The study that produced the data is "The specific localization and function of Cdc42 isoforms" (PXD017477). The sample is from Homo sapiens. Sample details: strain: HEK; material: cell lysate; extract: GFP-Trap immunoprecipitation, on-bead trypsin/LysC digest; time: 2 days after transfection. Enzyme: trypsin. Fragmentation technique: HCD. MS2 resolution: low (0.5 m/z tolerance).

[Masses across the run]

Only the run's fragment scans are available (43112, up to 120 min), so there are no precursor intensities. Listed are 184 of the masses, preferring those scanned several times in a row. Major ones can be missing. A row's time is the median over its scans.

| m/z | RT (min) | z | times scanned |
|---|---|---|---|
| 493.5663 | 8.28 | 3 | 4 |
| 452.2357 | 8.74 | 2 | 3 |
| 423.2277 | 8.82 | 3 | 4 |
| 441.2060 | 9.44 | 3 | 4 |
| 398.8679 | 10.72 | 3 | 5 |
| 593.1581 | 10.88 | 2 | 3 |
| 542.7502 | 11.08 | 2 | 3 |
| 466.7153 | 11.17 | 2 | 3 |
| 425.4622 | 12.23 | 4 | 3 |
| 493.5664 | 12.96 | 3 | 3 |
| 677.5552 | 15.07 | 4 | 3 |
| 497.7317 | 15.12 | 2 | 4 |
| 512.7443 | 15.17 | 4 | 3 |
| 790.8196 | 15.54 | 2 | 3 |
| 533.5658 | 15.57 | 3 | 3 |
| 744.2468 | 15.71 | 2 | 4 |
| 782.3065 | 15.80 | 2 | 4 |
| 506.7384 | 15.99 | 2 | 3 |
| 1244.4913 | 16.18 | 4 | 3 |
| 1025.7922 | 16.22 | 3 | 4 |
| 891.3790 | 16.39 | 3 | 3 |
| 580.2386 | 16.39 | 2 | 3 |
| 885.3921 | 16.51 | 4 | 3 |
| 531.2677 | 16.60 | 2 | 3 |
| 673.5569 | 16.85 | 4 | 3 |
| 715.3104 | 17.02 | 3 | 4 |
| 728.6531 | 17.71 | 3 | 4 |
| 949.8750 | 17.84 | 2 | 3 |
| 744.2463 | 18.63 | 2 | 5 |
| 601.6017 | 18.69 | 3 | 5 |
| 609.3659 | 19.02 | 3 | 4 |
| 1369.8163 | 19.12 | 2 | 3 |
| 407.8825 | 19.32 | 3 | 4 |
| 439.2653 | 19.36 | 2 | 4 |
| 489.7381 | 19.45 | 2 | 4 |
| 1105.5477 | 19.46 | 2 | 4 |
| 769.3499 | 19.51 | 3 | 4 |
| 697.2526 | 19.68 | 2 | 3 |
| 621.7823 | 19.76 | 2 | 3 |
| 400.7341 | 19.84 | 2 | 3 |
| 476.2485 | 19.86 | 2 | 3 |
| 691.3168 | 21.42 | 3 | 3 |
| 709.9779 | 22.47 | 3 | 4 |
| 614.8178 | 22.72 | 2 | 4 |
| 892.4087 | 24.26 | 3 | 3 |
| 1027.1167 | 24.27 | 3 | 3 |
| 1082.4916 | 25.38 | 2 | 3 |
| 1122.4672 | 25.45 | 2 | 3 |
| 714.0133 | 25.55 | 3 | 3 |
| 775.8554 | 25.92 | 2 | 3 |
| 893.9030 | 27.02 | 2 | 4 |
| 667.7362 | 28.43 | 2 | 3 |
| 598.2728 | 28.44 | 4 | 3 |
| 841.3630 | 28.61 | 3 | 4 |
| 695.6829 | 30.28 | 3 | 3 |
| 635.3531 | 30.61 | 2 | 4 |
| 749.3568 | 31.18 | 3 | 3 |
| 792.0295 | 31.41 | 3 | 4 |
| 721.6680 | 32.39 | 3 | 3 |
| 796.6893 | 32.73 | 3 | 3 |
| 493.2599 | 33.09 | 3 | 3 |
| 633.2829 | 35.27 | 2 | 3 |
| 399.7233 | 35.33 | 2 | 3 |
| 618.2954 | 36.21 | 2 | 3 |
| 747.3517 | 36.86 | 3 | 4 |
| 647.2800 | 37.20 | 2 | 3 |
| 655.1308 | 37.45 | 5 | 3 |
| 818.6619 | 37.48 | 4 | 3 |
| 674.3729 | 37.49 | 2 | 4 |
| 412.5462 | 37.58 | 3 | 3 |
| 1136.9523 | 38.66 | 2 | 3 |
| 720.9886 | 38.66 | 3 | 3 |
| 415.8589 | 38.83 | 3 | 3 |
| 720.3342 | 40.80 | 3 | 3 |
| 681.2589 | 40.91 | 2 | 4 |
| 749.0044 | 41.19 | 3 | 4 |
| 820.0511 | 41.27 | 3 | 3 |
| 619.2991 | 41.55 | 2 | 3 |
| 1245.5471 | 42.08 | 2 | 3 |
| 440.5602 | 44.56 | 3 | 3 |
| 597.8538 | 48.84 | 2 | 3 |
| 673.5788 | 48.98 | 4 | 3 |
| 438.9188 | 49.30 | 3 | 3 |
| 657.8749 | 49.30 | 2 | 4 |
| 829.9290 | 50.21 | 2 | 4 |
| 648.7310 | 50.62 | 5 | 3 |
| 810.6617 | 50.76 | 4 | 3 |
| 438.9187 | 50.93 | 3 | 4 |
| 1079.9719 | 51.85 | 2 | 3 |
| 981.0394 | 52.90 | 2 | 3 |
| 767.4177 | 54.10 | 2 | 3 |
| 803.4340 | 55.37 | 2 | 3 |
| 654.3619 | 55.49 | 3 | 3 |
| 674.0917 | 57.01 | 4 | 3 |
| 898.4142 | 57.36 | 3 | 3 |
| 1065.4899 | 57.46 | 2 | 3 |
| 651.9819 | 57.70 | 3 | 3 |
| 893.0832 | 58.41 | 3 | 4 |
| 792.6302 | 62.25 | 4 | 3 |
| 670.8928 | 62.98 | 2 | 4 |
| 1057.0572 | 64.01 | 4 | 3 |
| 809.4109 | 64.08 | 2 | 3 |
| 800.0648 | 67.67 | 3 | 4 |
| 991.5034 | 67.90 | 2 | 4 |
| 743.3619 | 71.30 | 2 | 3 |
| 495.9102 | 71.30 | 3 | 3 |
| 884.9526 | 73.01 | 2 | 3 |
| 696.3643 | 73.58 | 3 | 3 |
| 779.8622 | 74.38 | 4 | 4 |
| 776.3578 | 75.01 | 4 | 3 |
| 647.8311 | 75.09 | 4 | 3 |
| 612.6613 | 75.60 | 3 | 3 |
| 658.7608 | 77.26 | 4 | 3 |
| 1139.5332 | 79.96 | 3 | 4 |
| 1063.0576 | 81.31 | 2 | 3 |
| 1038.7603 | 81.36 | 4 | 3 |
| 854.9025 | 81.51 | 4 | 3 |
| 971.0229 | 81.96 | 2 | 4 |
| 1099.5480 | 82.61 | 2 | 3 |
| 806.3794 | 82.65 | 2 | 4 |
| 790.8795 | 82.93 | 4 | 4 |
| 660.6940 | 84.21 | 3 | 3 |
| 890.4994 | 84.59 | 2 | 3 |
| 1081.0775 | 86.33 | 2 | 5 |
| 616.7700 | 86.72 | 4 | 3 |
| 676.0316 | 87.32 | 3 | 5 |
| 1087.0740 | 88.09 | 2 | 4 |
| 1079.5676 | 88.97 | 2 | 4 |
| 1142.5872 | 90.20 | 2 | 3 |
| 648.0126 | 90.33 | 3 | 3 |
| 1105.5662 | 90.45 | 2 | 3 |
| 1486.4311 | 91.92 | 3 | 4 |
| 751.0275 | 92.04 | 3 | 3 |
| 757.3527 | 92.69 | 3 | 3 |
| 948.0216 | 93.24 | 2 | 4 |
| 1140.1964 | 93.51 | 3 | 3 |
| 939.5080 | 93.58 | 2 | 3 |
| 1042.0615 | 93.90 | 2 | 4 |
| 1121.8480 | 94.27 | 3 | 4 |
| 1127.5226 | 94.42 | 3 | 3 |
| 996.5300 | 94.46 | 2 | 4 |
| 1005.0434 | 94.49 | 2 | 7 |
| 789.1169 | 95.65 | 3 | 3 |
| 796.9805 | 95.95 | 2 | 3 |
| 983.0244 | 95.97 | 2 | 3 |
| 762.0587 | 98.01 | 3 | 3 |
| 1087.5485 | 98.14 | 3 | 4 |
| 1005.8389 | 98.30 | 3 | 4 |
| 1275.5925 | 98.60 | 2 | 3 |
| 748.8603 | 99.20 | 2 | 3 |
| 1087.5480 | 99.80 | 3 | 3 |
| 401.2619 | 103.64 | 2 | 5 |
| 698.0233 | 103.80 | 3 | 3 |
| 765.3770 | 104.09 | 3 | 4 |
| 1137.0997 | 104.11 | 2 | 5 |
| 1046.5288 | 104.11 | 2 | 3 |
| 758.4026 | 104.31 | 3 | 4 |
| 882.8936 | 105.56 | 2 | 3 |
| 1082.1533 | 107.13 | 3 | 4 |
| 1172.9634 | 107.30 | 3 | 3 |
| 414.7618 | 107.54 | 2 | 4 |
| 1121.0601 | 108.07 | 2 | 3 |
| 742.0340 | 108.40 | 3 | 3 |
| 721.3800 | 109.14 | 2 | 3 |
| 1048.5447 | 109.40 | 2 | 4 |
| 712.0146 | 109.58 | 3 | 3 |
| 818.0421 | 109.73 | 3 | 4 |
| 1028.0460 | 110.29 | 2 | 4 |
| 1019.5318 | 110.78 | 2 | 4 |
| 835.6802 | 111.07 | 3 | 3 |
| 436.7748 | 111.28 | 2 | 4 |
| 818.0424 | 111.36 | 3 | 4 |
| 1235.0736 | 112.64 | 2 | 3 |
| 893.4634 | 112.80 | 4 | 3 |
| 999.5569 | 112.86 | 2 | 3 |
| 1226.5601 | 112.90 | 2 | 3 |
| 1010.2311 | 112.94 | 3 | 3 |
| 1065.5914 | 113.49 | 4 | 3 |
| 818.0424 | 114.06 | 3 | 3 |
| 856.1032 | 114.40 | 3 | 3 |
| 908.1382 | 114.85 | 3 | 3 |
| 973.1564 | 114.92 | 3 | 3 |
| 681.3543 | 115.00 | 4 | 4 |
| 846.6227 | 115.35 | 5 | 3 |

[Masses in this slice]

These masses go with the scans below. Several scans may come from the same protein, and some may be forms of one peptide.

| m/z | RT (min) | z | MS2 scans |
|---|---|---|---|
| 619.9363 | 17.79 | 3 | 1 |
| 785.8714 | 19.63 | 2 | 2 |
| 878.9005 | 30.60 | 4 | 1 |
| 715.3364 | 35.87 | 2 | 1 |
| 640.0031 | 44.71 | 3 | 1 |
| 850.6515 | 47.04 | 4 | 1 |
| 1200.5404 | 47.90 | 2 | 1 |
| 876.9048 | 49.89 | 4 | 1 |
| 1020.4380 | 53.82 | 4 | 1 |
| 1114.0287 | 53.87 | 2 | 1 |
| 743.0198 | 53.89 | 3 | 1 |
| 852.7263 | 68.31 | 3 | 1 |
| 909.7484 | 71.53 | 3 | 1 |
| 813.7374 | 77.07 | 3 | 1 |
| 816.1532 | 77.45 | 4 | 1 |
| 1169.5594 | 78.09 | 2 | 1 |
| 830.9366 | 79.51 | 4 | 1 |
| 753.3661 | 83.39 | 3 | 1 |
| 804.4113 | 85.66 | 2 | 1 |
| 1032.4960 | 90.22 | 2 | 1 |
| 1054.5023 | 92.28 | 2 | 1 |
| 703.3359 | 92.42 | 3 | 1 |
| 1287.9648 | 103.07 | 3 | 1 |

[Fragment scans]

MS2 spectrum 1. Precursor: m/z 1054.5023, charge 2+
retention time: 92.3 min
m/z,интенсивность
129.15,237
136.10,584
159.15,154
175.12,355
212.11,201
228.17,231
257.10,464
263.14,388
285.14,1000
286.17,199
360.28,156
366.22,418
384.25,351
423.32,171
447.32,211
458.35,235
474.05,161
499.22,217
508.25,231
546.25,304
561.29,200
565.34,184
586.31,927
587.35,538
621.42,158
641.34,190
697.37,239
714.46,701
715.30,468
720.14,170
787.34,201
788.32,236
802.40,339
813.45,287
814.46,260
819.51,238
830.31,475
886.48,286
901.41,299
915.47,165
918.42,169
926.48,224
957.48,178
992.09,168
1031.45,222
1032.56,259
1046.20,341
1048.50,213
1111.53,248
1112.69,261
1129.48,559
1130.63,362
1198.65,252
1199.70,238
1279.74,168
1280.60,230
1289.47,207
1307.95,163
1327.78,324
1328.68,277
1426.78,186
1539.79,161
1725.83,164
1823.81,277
Ranking:
- HFVDSELECNDVVLFWR (prob. 90%)
Ions assigned:
m/z 175.12: y1
m/z 508.25: y3
m/z 621.42: y4
m/z 819.51: y6
m/z 1048.50: y8
m/z 1280.60: y10
m/z 1823.81: y15
m/z 285.14: b2
m/z 384.25: b3
m/z 499.22: b4
m/z 586.31: b5
m/z 957.48: b8
m/z 1289.47: b11
m/z 1031.45: y8-NH3
m/z 366.22: b3-H2O
m/z 257.10: a2
m/z 697.37: b6-H2O or y11^2
m/z 159.15: W immonium

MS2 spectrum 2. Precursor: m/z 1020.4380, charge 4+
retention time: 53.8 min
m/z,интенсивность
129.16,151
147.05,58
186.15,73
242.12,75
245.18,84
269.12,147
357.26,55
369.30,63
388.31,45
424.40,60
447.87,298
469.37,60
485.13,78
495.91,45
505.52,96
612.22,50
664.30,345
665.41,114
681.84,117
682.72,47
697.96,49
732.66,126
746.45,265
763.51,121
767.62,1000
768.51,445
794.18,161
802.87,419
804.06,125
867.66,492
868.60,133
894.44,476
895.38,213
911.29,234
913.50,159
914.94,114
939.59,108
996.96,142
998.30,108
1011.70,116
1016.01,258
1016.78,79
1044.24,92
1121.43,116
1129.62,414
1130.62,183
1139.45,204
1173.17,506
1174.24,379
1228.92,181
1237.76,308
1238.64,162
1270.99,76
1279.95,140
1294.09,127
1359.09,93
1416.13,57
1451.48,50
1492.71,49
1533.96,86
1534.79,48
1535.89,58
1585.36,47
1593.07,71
Ranking:
- LKDLGHPVEEEDELESGDQEDEDDESEDPGKDLDHI via the M+1 peak (prob. 85%)
Ions assigned:
m/z 269.12: y2
m/z 612.22: y5
m/z 894.44: y8
m/z 447.87: y8^2
m/z 505.52: y9^2
m/z 914.94: y16^2
m/z 1129.62: y20^2
m/z 1173.17: y21^2
m/z 1237.76: y22^2
m/z 1294.09: y23^2
m/z 1416.13: y25^2
m/z 242.12: b2
m/z 357.26: b3
m/z 664.30: b6
m/z 681.84: b12^2
m/z 746.45: b13^2
m/z 802.87: b14^2
m/z 867.66: b15^2
m/z 911.29: b16^2
m/z 939.59: b17^2
m/z 996.96: b18^2
m/z 1593.07: b28^2
m/z 1121.43: y10-NH3
m/z 1451.48: y13-H2O
m/z 1228.92: y22-NH3^2 or y22-H2O^2
m/z 1016.01: p-H2O^4
m/z 665.41: b6+i
m/z 895.38: y8+i

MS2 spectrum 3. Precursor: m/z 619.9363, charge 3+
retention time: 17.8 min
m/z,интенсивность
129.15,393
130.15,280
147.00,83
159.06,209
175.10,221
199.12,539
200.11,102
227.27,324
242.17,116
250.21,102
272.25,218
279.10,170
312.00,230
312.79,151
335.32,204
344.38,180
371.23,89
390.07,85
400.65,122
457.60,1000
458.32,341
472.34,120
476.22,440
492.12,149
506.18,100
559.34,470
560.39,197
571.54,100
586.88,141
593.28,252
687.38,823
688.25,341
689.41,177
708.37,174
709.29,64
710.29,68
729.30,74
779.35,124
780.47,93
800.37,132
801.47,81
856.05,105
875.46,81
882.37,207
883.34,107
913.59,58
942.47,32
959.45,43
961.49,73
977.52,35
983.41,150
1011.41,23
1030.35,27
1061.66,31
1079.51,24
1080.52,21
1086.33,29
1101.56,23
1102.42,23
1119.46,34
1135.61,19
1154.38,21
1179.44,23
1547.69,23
Ranking:
- KSPSSDSWTCADTSTER (prob. 90%)
Ions assigned:
m/z 175.10: y1
m/z 593.28: y5
m/z 708.37: y6
m/z 779.35: y7
m/z 882.37: y8
m/z 983.41: y9
m/z 875.46: b8
m/z 1079.51: b10
m/z 199.12: b2-NH3
m/z 959.45: b9-NH3
m/z 492.12: y9^2 or y4
m/z 159.06: W immonium
m/z 709.29: y6+i
m/z 883.34: y8+i

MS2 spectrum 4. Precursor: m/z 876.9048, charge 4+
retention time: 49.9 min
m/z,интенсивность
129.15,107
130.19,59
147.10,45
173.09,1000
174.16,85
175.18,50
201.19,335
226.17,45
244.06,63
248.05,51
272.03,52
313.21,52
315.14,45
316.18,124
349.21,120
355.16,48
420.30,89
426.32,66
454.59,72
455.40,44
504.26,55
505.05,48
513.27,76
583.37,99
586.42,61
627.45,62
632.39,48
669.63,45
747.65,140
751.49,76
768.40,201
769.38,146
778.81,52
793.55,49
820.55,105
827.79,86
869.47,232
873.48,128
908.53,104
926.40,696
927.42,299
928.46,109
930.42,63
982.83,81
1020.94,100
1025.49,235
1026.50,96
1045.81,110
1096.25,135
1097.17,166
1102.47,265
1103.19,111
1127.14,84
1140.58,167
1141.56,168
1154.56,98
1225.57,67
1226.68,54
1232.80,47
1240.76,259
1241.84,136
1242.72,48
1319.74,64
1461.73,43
Ranking:
- SLDGASVNENHEIYMKDSMSAAEVGTGQYATTK (prob. 99%)
Ions assigned:
m/z 147.10: y1
m/z 248.05: y2
m/z 349.21: y3
m/z 420.30: y4
m/z 583.37: y5
m/z 768.40: y7
m/z 869.47: y8
m/z 926.40: y9
m/z 1025.49: y10
m/z 1154.56: y11
m/z 1102.47: y31^3
m/z 201.19: b2
m/z 316.18: b3
m/z 873.48: b9
m/z 627.45: b12^2
m/z 1140.58: b21^2
m/z 1240.76: b23^2
m/z 1461.73: b28^2
m/z 129.15: y1-H2O
m/z 908.53: y9-H2O
m/z 355.16: b4-H2O
m/z 173.09: a2
m/z 927.42: y9+i
m/z 1026.50: y10+i

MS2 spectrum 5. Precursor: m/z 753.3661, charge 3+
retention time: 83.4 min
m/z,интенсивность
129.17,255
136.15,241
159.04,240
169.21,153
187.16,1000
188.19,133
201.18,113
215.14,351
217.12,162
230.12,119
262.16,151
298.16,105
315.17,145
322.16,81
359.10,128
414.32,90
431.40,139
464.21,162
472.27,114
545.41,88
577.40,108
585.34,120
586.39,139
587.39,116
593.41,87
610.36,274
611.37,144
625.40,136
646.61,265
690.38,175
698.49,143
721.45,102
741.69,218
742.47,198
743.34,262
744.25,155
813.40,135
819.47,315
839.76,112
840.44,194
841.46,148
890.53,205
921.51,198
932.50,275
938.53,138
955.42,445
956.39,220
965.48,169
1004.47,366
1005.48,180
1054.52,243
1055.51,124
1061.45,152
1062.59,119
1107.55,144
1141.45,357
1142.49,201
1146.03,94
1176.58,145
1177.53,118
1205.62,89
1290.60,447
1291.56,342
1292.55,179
Ranking:
- SVREDGVFNISVDNTCSLFR (prob. 90%)
Ions assigned:
m/z 322.16: y2
m/z 625.40: y5
m/z 840.44: y7
m/z 955.42: y8
m/z 1054.52: y9
m/z 1141.45: y10
m/z 187.16: b2
m/z 472.27: b4
m/z 743.34: b7
m/z 890.53: b8
m/z 1004.47: b9
m/z 159.04: a2
m/z 315.17: a3
m/z 744.25: b7+i
m/z 956.39: y8+i
m/z 1005.48: b9+i
m/z 1055.51: y9+i
m/z 1142.49: y10+i

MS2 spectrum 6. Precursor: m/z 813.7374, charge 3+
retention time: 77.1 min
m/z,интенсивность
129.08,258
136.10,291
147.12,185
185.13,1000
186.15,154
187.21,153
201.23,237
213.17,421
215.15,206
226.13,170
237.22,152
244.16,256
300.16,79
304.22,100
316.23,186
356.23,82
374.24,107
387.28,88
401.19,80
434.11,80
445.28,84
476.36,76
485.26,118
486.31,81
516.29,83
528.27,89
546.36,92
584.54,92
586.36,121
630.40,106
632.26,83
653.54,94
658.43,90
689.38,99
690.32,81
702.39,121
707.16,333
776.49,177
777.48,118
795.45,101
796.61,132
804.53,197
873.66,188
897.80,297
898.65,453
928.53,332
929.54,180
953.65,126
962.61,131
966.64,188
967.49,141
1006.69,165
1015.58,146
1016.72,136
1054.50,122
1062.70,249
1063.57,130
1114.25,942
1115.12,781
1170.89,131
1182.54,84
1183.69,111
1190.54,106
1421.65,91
Ranking:
- VICAEEPYICKDFPETNNILK (prob. 90%)
Ions assigned:
m/z 147.12: y1
m/z 244.16: y4^2
m/z 702.39: y6
m/z 928.53: y8
m/z 1190.54: y10
m/z 1421.65: y12
m/z 897.80: y15^2
m/z 962.61: y16^2
m/z 1062.70: y18^2
m/z 1114.25: y19^2
m/z 1170.89: y20^2
m/z 213.17: b2
m/z 316.23: b3
m/z 387.28: b4
m/z 516.29: b5
m/z 129.08: y1-H2O
m/z 356.23: y3-NH3
m/z 953.65: y16-H2O^2
m/z 185.13: a2
m/z 136.10: Y immonium
m/z 929.54: y8+i

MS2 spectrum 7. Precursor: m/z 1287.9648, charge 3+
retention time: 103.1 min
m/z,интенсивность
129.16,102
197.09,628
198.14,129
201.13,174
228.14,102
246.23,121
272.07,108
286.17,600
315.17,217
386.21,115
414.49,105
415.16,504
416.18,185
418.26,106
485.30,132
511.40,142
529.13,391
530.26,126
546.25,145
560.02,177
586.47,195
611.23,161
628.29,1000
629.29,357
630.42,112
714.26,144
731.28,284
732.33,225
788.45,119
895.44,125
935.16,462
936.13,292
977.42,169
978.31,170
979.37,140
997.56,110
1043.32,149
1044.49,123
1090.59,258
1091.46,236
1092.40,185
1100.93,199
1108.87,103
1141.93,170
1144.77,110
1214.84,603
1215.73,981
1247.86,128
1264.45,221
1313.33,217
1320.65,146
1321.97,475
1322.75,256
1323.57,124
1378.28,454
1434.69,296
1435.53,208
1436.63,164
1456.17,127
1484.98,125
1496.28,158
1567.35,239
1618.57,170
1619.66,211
Ranking:
- [+42.0106]-TAAENVCYTLINVPMDSEPPSEISLKNDLEKGDVK (prob. 90%)
Ions assigned:
m/z 246.23: y2
m/z 418.26: y4
m/z 546.25: y5
m/z 788.45: y7
m/z 935.16: y17^2
m/z 1043.32: y19^2
m/z 1100.93: y20^2
m/z 1214.84: y22^2
m/z 1264.45: y23^2
m/z 1484.98: y27^2
m/z 286.17: b3
m/z 415.16: b4
m/z 529.13: b5
m/z 628.29: b6
m/z 731.28: b7
m/z 1434.69: b13
m/z 997.56: b18^2
m/z 129.16: y1-H2O
m/z 228.14: y2-H2O
m/z 197.09: b2-H2O
m/z 611.23: b6-NH3
m/z 714.26: b7-NH3
m/z 977.42: b9-H2O
m/z 978.31: b9-NH3
m/z 416.18: b4+i
m/z 530.26: b5+i
m/z 629.29: b6+i
m/z 1435.53: b13+i

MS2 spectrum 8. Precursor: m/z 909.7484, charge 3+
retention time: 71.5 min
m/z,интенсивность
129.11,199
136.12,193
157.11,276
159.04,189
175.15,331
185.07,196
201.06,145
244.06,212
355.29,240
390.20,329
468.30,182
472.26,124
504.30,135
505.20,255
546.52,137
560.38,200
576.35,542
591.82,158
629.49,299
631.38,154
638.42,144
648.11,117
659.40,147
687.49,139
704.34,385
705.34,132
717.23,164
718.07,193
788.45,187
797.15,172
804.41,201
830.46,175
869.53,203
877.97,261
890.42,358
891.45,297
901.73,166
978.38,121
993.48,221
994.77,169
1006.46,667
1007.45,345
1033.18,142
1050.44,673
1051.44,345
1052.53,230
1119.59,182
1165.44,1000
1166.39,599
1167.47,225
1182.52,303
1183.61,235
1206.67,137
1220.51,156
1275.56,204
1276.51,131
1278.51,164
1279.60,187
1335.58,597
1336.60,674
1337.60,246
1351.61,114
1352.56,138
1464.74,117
Ranking:
- AIDKNFDSDISSVGIDGCWQADSQR (prob. 90%)
Ions assigned:
m/z 175.15: y1
m/z 390.20: y3
m/z 505.20: y4
m/z 576.35: y5
m/z 704.34: y6
m/z 890.42: y7
m/z 993.48: y8
m/z 1050.44: y9
m/z 1165.44: y10
m/z 1278.51: y11
m/z 1335.58: y12
m/z 718.07: y13^2
m/z 185.07: b2
m/z 804.41: b7
m/z 1006.46: b9
m/z 1119.59: b10
m/z 560.38: b10^2
m/z 1206.67: b11
m/z 659.40: y12-H2O^2
m/z 1275.56: b12-H2O
m/z 638.42: b12-H2O^2
m/z 830.46: b16-H2O^2
m/z 157.11: a2 or y1-H2O
m/z 159.04: W immonium
m/z 705.34: y6+i
m/z 1007.45: b9+i
m/z 1051.44: y9+i
m/z 1166.39: y10+i
m/z 1276.51: b12-H2O+i

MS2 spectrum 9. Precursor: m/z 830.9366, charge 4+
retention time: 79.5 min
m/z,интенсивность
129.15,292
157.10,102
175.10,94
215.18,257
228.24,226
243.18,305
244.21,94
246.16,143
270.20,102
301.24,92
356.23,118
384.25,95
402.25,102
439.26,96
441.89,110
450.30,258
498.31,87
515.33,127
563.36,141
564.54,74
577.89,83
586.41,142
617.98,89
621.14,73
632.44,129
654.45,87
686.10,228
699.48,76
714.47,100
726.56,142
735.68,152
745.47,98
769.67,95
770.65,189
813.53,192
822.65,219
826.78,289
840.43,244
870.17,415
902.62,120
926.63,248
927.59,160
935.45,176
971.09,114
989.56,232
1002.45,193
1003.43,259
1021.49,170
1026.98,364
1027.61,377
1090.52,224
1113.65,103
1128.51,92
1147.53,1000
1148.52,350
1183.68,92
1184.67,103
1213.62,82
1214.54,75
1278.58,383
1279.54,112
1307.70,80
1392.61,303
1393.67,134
Ranking:
- LELSDNRVSGGLEVLAEKCPNLTHLNLSGNK (prob. 90%)
Ions assigned:
m/z 632.44: y6
m/z 745.47: y7
m/z 441.89: y8^2
m/z 1307.70: y12
m/z 870.17: y16^2
m/z 926.63: y17^2
m/z 989.56: y28^3
m/z 1026.98: y29^3
m/z 243.18: b2
m/z 356.23: b3
m/z 1128.51: b11
m/z 621.14: b12^2
m/z 686.10: b13^2
m/z 735.68: b14^2
m/z 935.45: b26^3
m/z 129.15: y1-H2O
m/z 301.24: y3-NH3
m/z 215.18: a2
m/z 1213.62: a12
m/z 654.45: y12^2 or b6-H2O
m/z 826.78: p-H2O^4

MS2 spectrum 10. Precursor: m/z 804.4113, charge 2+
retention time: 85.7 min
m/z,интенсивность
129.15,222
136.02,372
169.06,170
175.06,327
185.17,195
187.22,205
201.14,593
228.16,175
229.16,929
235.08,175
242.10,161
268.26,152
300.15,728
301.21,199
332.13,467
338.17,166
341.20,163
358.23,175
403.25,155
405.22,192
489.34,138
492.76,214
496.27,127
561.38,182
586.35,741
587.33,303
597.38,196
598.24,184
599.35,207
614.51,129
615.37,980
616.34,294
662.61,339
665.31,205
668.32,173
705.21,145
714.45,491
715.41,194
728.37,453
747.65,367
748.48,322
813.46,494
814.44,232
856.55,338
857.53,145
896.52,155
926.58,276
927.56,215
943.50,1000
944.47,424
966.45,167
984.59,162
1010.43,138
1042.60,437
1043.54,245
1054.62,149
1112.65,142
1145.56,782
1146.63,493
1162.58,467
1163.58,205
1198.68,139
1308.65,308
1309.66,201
Ranking:
- DLAYCVSQLPLTER (prob. 90%)
Ions assigned:
m/z 175.06: y1
m/z 405.22: y3
m/z 615.37: y5
m/z 728.37: y6
m/z 856.55: y7
m/z 943.50: y8
m/z 1042.60: y9
m/z 1145.56: y10
m/z 1308.65: y11
m/z 229.16: b2
m/z 300.15: b3
m/z 665.31: b6
m/z 597.38: y5-H2O
m/z 926.58: y8-NH3
m/z 201.14: a2
m/z 136.02: Y immonium
m/z 616.34: y5+i
m/z 857.53: y7+i
m/z 944.47: y8+i
m/z 1043.54: y9+i
m/z 1146.63: y10+i
m/z 1309.66: y11+i

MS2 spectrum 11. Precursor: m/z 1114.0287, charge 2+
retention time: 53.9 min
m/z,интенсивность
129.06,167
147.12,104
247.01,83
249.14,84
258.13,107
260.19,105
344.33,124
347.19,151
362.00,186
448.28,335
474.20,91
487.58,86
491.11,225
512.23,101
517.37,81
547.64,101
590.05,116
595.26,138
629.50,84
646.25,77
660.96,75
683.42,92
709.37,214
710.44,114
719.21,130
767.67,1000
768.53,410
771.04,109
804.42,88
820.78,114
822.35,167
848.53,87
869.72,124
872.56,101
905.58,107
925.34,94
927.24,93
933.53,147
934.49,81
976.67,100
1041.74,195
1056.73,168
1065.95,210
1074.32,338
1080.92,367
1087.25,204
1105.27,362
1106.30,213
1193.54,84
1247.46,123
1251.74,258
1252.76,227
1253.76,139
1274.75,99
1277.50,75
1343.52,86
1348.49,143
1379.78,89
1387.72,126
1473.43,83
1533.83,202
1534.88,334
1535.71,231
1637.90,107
Ranking:
- DMDEVEEKSKDVINFTAEK (prob. 99%)
Ions assigned:
m/z 147.12: y1
m/z 347.19: y3
m/z 448.28: y4
m/z 595.26: y5
m/z 709.37: y6
m/z 822.35: y7
m/z 1251.74: y11
m/z 1379.78: y12
m/z 1637.90: y14
m/z 933.53: y16^2
m/z 1056.73: y18^2
m/z 247.01: b2
m/z 362.00: b3
m/z 491.11: b4
m/z 719.21: b6
m/z 976.67: b17^2
m/z 129.06: y1-H2O
m/z 258.13: y2-H2O
m/z 804.42: y7-H2O
m/z 1105.27: p-H2O^2
m/z 710.44: y6+i
m/z 1252.76: y11+i

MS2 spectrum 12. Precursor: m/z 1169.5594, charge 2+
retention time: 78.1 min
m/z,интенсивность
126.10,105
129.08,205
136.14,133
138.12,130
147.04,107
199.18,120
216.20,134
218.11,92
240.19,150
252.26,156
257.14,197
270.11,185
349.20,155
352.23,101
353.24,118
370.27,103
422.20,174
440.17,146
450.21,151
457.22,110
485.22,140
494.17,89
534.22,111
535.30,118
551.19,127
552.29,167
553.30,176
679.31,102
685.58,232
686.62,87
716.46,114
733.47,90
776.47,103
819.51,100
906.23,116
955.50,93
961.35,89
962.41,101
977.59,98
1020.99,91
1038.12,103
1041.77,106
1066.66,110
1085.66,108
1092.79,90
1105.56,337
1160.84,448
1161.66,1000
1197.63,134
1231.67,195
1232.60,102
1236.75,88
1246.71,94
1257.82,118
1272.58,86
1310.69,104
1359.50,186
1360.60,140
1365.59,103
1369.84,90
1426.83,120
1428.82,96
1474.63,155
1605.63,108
Ranking:
- QQLSLYMDKFEEFQTTMAK (prob. 99%)
Ions assigned:
m/z 147.04: y1
m/z 218.11: y2
m/z 349.20: y3
m/z 450.21: y4
m/z 551.19: y5
m/z 679.31: y6
m/z 955.50: y8
m/z 1231.67: y10
m/z 1359.50: y11
m/z 1474.63: y12
m/z 1605.63: y13
m/z 1041.77: y17^2
m/z 1105.56: y18^2
m/z 257.14: b2
m/z 370.27: b3
m/z 457.22: b4
m/z 733.47: b6
m/z 129.08: y1-H2O
m/z 534.22: y5-NH3
m/z 240.19: b2-NH3
m/z 352.23: b3-H2O
m/z 353.24: b3-NH3
m/z 440.17: b4-NH3
m/z 552.29: b5-H2O
m/z 553.30: b5-NH3
m/z 716.46: b6-NH3
m/z 961.35: b8-H2O
m/z 962.41: b8-NH3
m/z 1365.59: b11-H2O
m/z 1160.84: p-H2O^2
m/z 136.14: Y immonium
m/z 1232.60: y10+i
m/z 1360.60: y11+i

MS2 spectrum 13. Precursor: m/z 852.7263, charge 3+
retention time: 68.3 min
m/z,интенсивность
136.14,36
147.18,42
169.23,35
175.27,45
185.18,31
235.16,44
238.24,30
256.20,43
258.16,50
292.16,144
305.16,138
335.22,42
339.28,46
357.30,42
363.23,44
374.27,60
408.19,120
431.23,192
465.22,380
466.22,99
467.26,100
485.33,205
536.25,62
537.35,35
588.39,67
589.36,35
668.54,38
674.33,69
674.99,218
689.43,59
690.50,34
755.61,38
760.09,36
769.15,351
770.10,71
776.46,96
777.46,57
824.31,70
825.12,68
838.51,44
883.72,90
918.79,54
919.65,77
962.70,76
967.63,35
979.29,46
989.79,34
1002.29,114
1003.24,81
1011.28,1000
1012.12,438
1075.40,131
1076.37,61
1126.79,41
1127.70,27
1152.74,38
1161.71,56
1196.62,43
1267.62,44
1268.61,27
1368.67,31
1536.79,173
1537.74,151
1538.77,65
Ranking:
- [+42.0106]-MMCGAPSATQPATAETQHIADQVR (prob. 90%)
Ions assigned:
m/z 175.27: y1
m/z 588.39: y5
m/z 838.51: y7
m/z 1196.62: y10
m/z 1267.62: y11
m/z 1368.67: y12
m/z 1536.79: y14
m/z 769.15: y14^2
m/z 883.72: y16^2
m/z 962.70: y18^2
m/z 1011.28: y19^2
m/z 1075.40: y21^2
m/z 1126.79: y22^2
m/z 305.16: b2
m/z 408.19: b3
m/z 465.22: b4
m/z 536.25: b5
m/z 256.20: y2-H2O
m/z 1002.29: y19-H2O^2 or b10-H2O
m/z 466.22: b4+i
m/z 1268.61: y11+i
m/z 1537.74: y14+i

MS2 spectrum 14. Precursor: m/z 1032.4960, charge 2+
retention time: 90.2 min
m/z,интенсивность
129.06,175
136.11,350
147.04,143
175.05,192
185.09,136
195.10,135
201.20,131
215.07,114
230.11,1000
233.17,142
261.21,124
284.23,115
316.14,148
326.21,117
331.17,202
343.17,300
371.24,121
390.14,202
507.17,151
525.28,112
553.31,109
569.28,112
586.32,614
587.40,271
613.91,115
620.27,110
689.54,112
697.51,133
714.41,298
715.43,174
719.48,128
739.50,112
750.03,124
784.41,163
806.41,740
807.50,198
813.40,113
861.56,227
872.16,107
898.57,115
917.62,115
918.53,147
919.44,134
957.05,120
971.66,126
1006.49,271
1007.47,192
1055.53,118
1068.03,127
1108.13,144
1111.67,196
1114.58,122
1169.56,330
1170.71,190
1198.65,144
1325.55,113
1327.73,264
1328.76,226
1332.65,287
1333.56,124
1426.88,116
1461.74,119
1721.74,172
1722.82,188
Ranking:
- TQLPYEYYSLPFCQPSK (prob. 90%)
Ions assigned:
m/z 147.04: y1
m/z 331.17: y3
m/z 806.41: y7
m/z 919.44: y8
m/z 1006.49: y9
m/z 1169.56: y10
m/z 1332.65: y11
m/z 1461.74: y12
m/z 1721.74: y14
m/z 861.56: y14^2
m/z 230.11: b2
m/z 343.17: b3
m/z 129.06: y1-H2O
m/z 326.21: b3-NH3
m/z 586.32: b5-NH3
m/z 714.41: b6-H2O
m/z 136.11: Y immonium
m/z 587.40: b5-NH3+i
m/z 715.43: b6-H2O+i
m/z 807.50: y7+i
m/z 1007.47: y9+i
m/z 1170.71: y10+i
m/z 1333.56: y11+i
m/z 1722.82: y14+i

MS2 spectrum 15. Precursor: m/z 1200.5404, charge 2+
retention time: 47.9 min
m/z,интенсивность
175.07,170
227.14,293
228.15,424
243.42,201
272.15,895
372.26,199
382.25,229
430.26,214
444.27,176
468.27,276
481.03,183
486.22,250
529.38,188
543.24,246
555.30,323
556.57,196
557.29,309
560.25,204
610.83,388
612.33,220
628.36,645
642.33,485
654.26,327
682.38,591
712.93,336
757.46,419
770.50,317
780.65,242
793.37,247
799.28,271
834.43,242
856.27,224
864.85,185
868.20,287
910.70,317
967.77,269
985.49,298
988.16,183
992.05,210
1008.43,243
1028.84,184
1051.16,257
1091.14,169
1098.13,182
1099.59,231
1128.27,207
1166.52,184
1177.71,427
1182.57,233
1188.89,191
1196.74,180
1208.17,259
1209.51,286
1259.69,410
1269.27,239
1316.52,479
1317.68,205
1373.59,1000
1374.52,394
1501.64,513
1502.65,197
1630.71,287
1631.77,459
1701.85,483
Ranking:
- NLEEAAAAEQGGGCDQVDSSPVPR (prob. 90%)
Ions assigned:
m/z 175.07: y1
m/z 272.15: y2
m/z 468.27: y4
m/z 555.30: y5
m/z 642.33: y6
m/z 757.46: y7
m/z 1099.59: y10
m/z 1259.69: y12
m/z 1316.52: y13
m/z 1373.59: y14
m/z 1501.64: y15
m/z 1630.71: y16
m/z 1701.85: y17
m/z 228.15: b2
m/z 486.22: b4
m/z 557.29: b5
m/z 628.36: b6
m/z 770.50: b8
m/z 682.38: b7-NH3
m/z 1317.68: y13+i
m/z 1374.52: y14+i
m/z 1502.65: y15+i

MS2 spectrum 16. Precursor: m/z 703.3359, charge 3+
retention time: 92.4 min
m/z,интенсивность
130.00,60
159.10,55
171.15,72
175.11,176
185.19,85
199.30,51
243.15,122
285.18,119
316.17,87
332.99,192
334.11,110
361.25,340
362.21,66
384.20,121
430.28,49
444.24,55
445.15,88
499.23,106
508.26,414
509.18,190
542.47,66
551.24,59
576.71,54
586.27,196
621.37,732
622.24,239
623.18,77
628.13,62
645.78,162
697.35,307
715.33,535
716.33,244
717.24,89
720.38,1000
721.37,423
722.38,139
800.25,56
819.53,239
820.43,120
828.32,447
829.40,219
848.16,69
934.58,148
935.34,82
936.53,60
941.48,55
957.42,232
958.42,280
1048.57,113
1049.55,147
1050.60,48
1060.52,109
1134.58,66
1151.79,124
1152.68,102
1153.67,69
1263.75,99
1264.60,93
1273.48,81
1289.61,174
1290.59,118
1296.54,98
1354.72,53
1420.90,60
The same neutral mass as scan 1, at another charge and at about the same time. The peaks in common include that scan's b5, b8, b11, y1, y3, y4, y6 and y8.
Ranking:
- HFVDSELECNDVVLFWR (prob. 90%)
Ions assigned:
m/z 175.11: y1
m/z 361.25: y2
m/z 508.26: y3
m/z 621.37: y4
m/z 720.38: y5
m/z 819.53: y6
m/z 934.58: y7
m/z 1048.57: y8
m/z 285.18: b2
m/z 384.20: b3
m/z 499.23: b4
m/z 586.27: b5
m/z 715.33: b6
m/z 828.32: b7
m/z 957.42: b8
m/z 1060.52: b9
m/z 1289.61: b11
m/z 1134.58: y9-NH3
m/z 958.42: b16-H2O^2
m/z 159.10: W immonium
m/z 362.21: y2+i
m/z 509.18: y3+i
m/z 622.24: y4+i
m/z 716.33: b6+i
m/z 721.37: y5+i
m/z 820.43: y6+i
m/z 829.40: b7+i
m/z 1290.59: b11+i

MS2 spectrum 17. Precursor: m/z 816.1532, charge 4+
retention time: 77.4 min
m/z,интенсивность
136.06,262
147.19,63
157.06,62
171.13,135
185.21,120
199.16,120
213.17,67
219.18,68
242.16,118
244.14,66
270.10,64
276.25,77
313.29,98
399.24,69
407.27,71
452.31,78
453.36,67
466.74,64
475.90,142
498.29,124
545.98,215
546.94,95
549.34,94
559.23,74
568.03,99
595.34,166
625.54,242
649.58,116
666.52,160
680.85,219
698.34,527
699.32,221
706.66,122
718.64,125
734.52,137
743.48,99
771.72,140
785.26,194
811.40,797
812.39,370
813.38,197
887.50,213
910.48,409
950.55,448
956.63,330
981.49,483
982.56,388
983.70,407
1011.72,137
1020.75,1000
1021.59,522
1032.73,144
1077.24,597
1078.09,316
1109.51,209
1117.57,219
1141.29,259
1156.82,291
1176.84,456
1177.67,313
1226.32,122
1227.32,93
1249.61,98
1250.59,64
Ranking:
- LGLHQQGSEPSYLDRTEQLQAVLCSTMEK (prob. 90%)
Ions assigned:
m/z 147.19: y1
m/z 276.25: y2
m/z 407.27: y3
m/z 595.34: y5
m/z 698.34: y6
m/z 811.40: y7
m/z 910.48: y8
m/z 981.49: y9
m/z 1109.51: y10
m/z 1156.82: y20^2
m/z 771.72: y20^3
m/z 171.13: b2
m/z 549.34: b5
m/z 734.52: b7
m/z 950.55: b9
m/z 475.90: b9^2
m/z 568.03: b11^2
m/z 649.58: b12^2
m/z 956.63: b17^2
m/z 1020.75: b18^2
m/z 680.85: b18^3
m/z 1077.24: b19^2
m/z 718.64: b19^3
m/z 1141.29: b20^2
m/z 1176.84: b21^2
m/z 1226.32: b22^2
m/z 1117.57: b11-NH3
m/z 1011.72: b18-H2O^2
m/z 136.06: Y immonium
m/z 699.32: y6+i
m/z 812.39: y7+i

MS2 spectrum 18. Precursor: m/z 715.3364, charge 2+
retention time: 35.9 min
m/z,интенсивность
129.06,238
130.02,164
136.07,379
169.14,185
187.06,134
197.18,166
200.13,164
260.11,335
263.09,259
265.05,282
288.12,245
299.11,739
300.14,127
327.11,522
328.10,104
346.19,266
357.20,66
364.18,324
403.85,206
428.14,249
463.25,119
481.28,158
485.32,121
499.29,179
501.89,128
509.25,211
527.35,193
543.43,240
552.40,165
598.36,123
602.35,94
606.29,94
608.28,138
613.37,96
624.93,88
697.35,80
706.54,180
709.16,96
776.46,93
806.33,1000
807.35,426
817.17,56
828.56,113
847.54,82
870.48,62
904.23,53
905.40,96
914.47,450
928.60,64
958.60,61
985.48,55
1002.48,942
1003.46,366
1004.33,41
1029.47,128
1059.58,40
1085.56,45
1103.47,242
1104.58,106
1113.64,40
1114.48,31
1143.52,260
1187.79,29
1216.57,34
Ranking:
- YYTPVPCESATAK (prob. 90%)
Ions assigned:
m/z 709.16: y7
m/z 806.33: y8
m/z 403.85: y8^2
m/z 905.40: y9
m/z 1002.48: y10
m/z 501.89: y10^2
m/z 1103.47: y11
m/z 552.40: y11^2
m/z 327.11: b2
m/z 428.14: b3
m/z 129.06: y1-H2O
m/z 200.13: y2-H2O
m/z 985.48: y10-NH3
m/z 1085.56: y11-H2O
m/z 543.43: y11-H2O^2
m/z 624.93: y12-H2O^2
m/z 299.11: a2
m/z 606.29: y6 or b5-H2O
m/z 706.54: p-H2O^2
m/z 807.35: y8+i
m/z 1003.46: y10+i
m/z 1104.58: y11+i

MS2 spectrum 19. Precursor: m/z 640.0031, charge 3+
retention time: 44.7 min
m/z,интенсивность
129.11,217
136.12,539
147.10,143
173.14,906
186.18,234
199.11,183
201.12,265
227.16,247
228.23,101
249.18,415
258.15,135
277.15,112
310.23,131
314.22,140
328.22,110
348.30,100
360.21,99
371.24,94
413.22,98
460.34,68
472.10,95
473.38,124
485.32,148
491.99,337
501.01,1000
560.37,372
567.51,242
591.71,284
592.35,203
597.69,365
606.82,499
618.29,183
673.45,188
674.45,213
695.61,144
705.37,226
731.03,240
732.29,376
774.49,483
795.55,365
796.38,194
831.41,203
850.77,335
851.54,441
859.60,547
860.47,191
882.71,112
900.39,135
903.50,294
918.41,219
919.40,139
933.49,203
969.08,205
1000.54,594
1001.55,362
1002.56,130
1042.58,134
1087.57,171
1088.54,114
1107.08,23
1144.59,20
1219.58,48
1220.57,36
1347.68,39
Ranking:
- NVKEGCTVSPETISLNVK (prob. 90%)
Ions assigned:
m/z 147.10: y1
m/z 360.21: y3
m/z 473.38: y4
m/z 560.37: y5
m/z 673.45: y6
m/z 774.49: y7
m/z 903.50: y8
m/z 1000.54: y9
m/z 501.01: y9^2
m/z 1087.57: y10
m/z 732.29: b7
m/z 831.41: b8
m/z 918.41: b9
m/z 1144.59: b11
m/z 129.11: y1-H2O
m/z 900.39: b9-H2O
m/z 186.18: a2
m/z 314.22: a3
m/z 919.40: b9+i
m/z 1001.55: y9+i
m/z 1088.54: y10+i

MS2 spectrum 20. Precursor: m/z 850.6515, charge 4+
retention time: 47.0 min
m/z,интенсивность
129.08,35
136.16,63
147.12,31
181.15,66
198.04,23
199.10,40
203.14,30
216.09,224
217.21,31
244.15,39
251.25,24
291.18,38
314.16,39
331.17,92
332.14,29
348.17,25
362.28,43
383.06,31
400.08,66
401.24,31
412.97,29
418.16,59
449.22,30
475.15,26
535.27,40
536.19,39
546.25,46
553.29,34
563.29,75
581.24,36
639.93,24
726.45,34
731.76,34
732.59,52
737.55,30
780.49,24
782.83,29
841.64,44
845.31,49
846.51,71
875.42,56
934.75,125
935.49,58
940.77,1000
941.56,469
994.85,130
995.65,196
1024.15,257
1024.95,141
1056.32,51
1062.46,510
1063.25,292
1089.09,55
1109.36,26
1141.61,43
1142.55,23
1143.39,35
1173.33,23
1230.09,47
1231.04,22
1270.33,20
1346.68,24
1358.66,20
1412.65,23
Ranking:
- SQDSYPVSPRPFSSPSMSPSHGMNIHNLASGK (prob. 90%)
Ions assigned:
m/z 147.12: y1
m/z 291.18: y3
m/z 362.28: y4
m/z 475.15: y5
m/z 726.45: y7
m/z 1141.61: y11
m/z 639.93: y12^2
m/z 940.77: y27^3
m/z 994.85: y28^3
m/z 1024.15: y29^3
m/z 1062.46: y30^3
m/z 216.09: b2
m/z 331.17: b3
m/z 418.16: b4
m/z 581.24: b5
m/z 129.08: y1-H2O
m/z 935.49: y9-H2O
m/z 934.75: y27-H2O^3
m/z 198.04: b2-H2O
m/z 199.10: b2-NH3
m/z 314.16: b3-NH3
m/z 400.08: b4-H2O
m/z 563.29: b5-H2O
m/z 136.16: Y immonium
m/z 1142.55: y11+i

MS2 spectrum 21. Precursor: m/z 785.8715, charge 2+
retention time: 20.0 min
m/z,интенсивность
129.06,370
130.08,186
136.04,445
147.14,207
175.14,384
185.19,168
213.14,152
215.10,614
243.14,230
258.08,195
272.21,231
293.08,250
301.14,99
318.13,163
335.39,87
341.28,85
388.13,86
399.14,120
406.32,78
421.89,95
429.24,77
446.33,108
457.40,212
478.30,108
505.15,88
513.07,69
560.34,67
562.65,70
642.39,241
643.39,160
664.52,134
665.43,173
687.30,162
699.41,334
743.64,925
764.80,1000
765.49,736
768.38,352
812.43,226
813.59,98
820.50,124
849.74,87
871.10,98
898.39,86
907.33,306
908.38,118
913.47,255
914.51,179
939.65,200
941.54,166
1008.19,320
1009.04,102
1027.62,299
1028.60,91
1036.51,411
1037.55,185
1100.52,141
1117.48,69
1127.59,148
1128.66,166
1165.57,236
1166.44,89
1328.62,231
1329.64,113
Ranking:
- EIYEESSTWKGNK (prob. 99%)
Ions assigned:
m/z 147.14: y1
m/z 318.13: y3
m/z 446.33: y4
m/z 820.50: y7
m/z 907.33: y8
m/z 1036.51: y9
m/z 1165.57: y10
m/z 1328.62: y11
m/z 243.14: b2
m/z 406.32: b3
m/z 129.06: y1-H2O
m/z 301.14: y3-NH3
m/z 429.24: y4-NH3
m/z 388.13: b3-H2O
m/z 215.10: a2
m/z 136.04: Y immonium
m/z 908.38: y8+i
m/z 1037.55: y9+i
m/z 1166.44: y10+i
m/z 1329.64: y11+i

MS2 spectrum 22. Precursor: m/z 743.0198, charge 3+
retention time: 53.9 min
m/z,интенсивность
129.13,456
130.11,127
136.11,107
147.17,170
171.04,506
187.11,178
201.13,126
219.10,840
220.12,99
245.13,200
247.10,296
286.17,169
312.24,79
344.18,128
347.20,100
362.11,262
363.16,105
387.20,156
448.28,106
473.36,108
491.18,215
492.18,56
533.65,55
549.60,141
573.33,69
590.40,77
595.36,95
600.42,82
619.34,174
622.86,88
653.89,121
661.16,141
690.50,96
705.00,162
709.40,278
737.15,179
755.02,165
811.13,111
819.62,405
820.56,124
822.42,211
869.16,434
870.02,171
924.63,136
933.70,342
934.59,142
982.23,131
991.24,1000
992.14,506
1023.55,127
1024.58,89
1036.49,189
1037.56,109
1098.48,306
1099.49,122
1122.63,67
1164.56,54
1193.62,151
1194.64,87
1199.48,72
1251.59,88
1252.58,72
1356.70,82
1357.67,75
Same neutral mass as scan 11, at another charge and at about the same time. Shared peaks include scan 11's y1, y3, y4, y5, y6, y7, y11 and y16^2.
Ranking:
- DMDEVEEKSKDVINFTAEK (prob. 99%)
Ions assigned:
m/z 147.17: y1
m/z 347.20: y3
m/z 448.28: y4
m/z 595.36: y5
m/z 709.40: y6
m/z 822.42: y7
m/z 1036.49: y9
m/z 1164.56: y10
m/z 1251.59: y11
m/z 690.50: y12^2
m/z 755.02: y13^2
m/z 819.62: y14^2
m/z 869.16: y15^2
m/z 933.70: y16^2
m/z 622.86: y16^3
m/z 991.24: y17^2
m/z 661.16: y17^3
m/z 705.00: y18^3
m/z 247.10: b2
m/z 362.11: b3
m/z 491.18: b4
m/z 590.40: b5
m/z 653.89: b11^2
m/z 129.13: y1-H2O
m/z 924.63: y16-H2O^2
m/z 982.23: y17-H2O^2
m/z 344.18: b3-H2O
m/z 219.10: a2
m/z 737.15: p-H2O^3
m/z 492.18: b4+i
m/z 1037.56: y9+i
m/z 1252.58: y11+i

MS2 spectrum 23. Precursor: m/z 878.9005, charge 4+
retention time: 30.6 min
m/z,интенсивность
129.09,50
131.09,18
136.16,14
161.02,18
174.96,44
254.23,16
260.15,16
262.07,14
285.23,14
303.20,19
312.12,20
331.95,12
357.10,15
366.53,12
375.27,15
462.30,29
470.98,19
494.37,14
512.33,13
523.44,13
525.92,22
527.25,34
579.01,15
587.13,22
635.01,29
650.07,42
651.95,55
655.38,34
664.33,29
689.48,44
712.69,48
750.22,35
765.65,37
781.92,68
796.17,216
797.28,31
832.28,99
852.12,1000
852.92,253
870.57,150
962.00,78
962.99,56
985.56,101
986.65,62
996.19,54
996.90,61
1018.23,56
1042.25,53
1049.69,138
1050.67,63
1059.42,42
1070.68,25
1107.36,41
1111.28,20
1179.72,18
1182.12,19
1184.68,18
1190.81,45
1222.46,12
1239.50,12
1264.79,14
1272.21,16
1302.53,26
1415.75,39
Ranking:
- STNSHQSSTENELKYSEPRPWSSTDSDSSLR (prob. 90%)
Ions assigned:
m/z 174.96: y1
m/z 462.30: y4
m/z 664.33: y6
m/z 796.17: y14^2
m/z 985.56: y17^2
m/z 1049.69: y18^2
m/z 996.19: y26^3
m/z 527.25: b5
m/z 655.38: b6
m/z 1059.42: b10
m/z 1302.53: b12
m/z 1415.75: b13
m/z 962.00: b17^2

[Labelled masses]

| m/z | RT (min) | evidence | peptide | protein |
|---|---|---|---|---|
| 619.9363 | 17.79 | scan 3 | KSPSSDSWTCADTSTER | ARFGAP1 |
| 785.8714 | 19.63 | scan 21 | EIYEESSTWKGNK | MOCS2 |
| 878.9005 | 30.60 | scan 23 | STNSHQSSTENELKYSEPRPWSSTDSDSSLR | R3HDM1 |
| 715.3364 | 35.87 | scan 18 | YYTPVPCESATAK | STAT5B |
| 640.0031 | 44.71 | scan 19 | NVKEGCTVSPETISLNVK | OPA1 |
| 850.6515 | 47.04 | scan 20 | SQDSYPVSPRPFSSPSMSPSHGMNIHNLASGK | RANBP9 |
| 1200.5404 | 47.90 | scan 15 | NLEEAAAAEQGGGCDQVDSSPVPR | LEMD3 |
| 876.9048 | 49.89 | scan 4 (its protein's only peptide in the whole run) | SLDGASVNENHEIYMKDSMSAAEVGTGQYATTK | EPB41L3 (or a close relative) (rests on one peptide) |
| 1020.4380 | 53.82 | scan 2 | LKDLGHPVEEEDELESGDQEDEDDESEDPGKDLDHI via the M+1 peak | USO1 |
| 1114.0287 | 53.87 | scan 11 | DMDEVEEKSKDVINFTAEK | MOCS2 |
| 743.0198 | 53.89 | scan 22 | DMDEVEEKSKDVINFTAEK | MOCS2 |
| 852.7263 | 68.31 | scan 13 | [+42.0106]-MMCGAPSATQPATAETQHIADQVR | CSTB |
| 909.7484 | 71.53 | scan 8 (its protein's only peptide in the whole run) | AIDKNFDSDISSVGIDGCWQADSQR | RMND5A (rests on one peptide) |
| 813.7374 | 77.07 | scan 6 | VICAEEPYICKDFPETNNILK | GMPS |
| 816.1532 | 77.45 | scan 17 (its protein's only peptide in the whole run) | LGLHQQGSEPSYLDRTEQLQAVLCSTMEK | WDR18 (rests on one peptide) |
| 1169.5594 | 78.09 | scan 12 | QQLSLYMDKFEEFQTTMAK | TXLNG |
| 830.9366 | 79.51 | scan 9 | LELSDNRVSGGLEVLAEKCPNLTHLNLSGNK | ANP32A |
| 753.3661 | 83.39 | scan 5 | SVREDGVFNISVDNTCSLFR | GMPS |
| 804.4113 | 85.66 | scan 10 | DLAYCVSQLPLTER | NCAPD2 |
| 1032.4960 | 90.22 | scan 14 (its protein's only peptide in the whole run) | TQLPYEYYSLPFCQPSK | TM9SF4 (rests on one peptide) |
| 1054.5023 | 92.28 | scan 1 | HFVDSELECNDVVLFWR | OPA1 |
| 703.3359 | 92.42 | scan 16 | HFVDSELECNDVVLFWR | OPA1 |
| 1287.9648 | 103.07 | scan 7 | [+42.0106]-TAAENVCYTLINVPMDSEPPSEISLKNDLEKGDVK | COPB1 |

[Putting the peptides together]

- Scans 1, 16 and 19: 2 peptides of Dynamin-like GTPase OPA1, mitochondrial (OPA1, O60313). These scans cover residues 370-387 and 866-882 of its 960 residues.
- Scans 5 and 6: 2 peptides of GMP synthase [glutamine-hydrolyzing] (GMPS, P49915). These scans cover residues 122-141 and 447-467 of its 693 residues.
- Scans 11, 21 and 22: 2 peptides of Molybdopterin synthase catalytic subunit (MOCS2, O96007). These scans cover residues 35-53 and 168-180 of its 188 residues.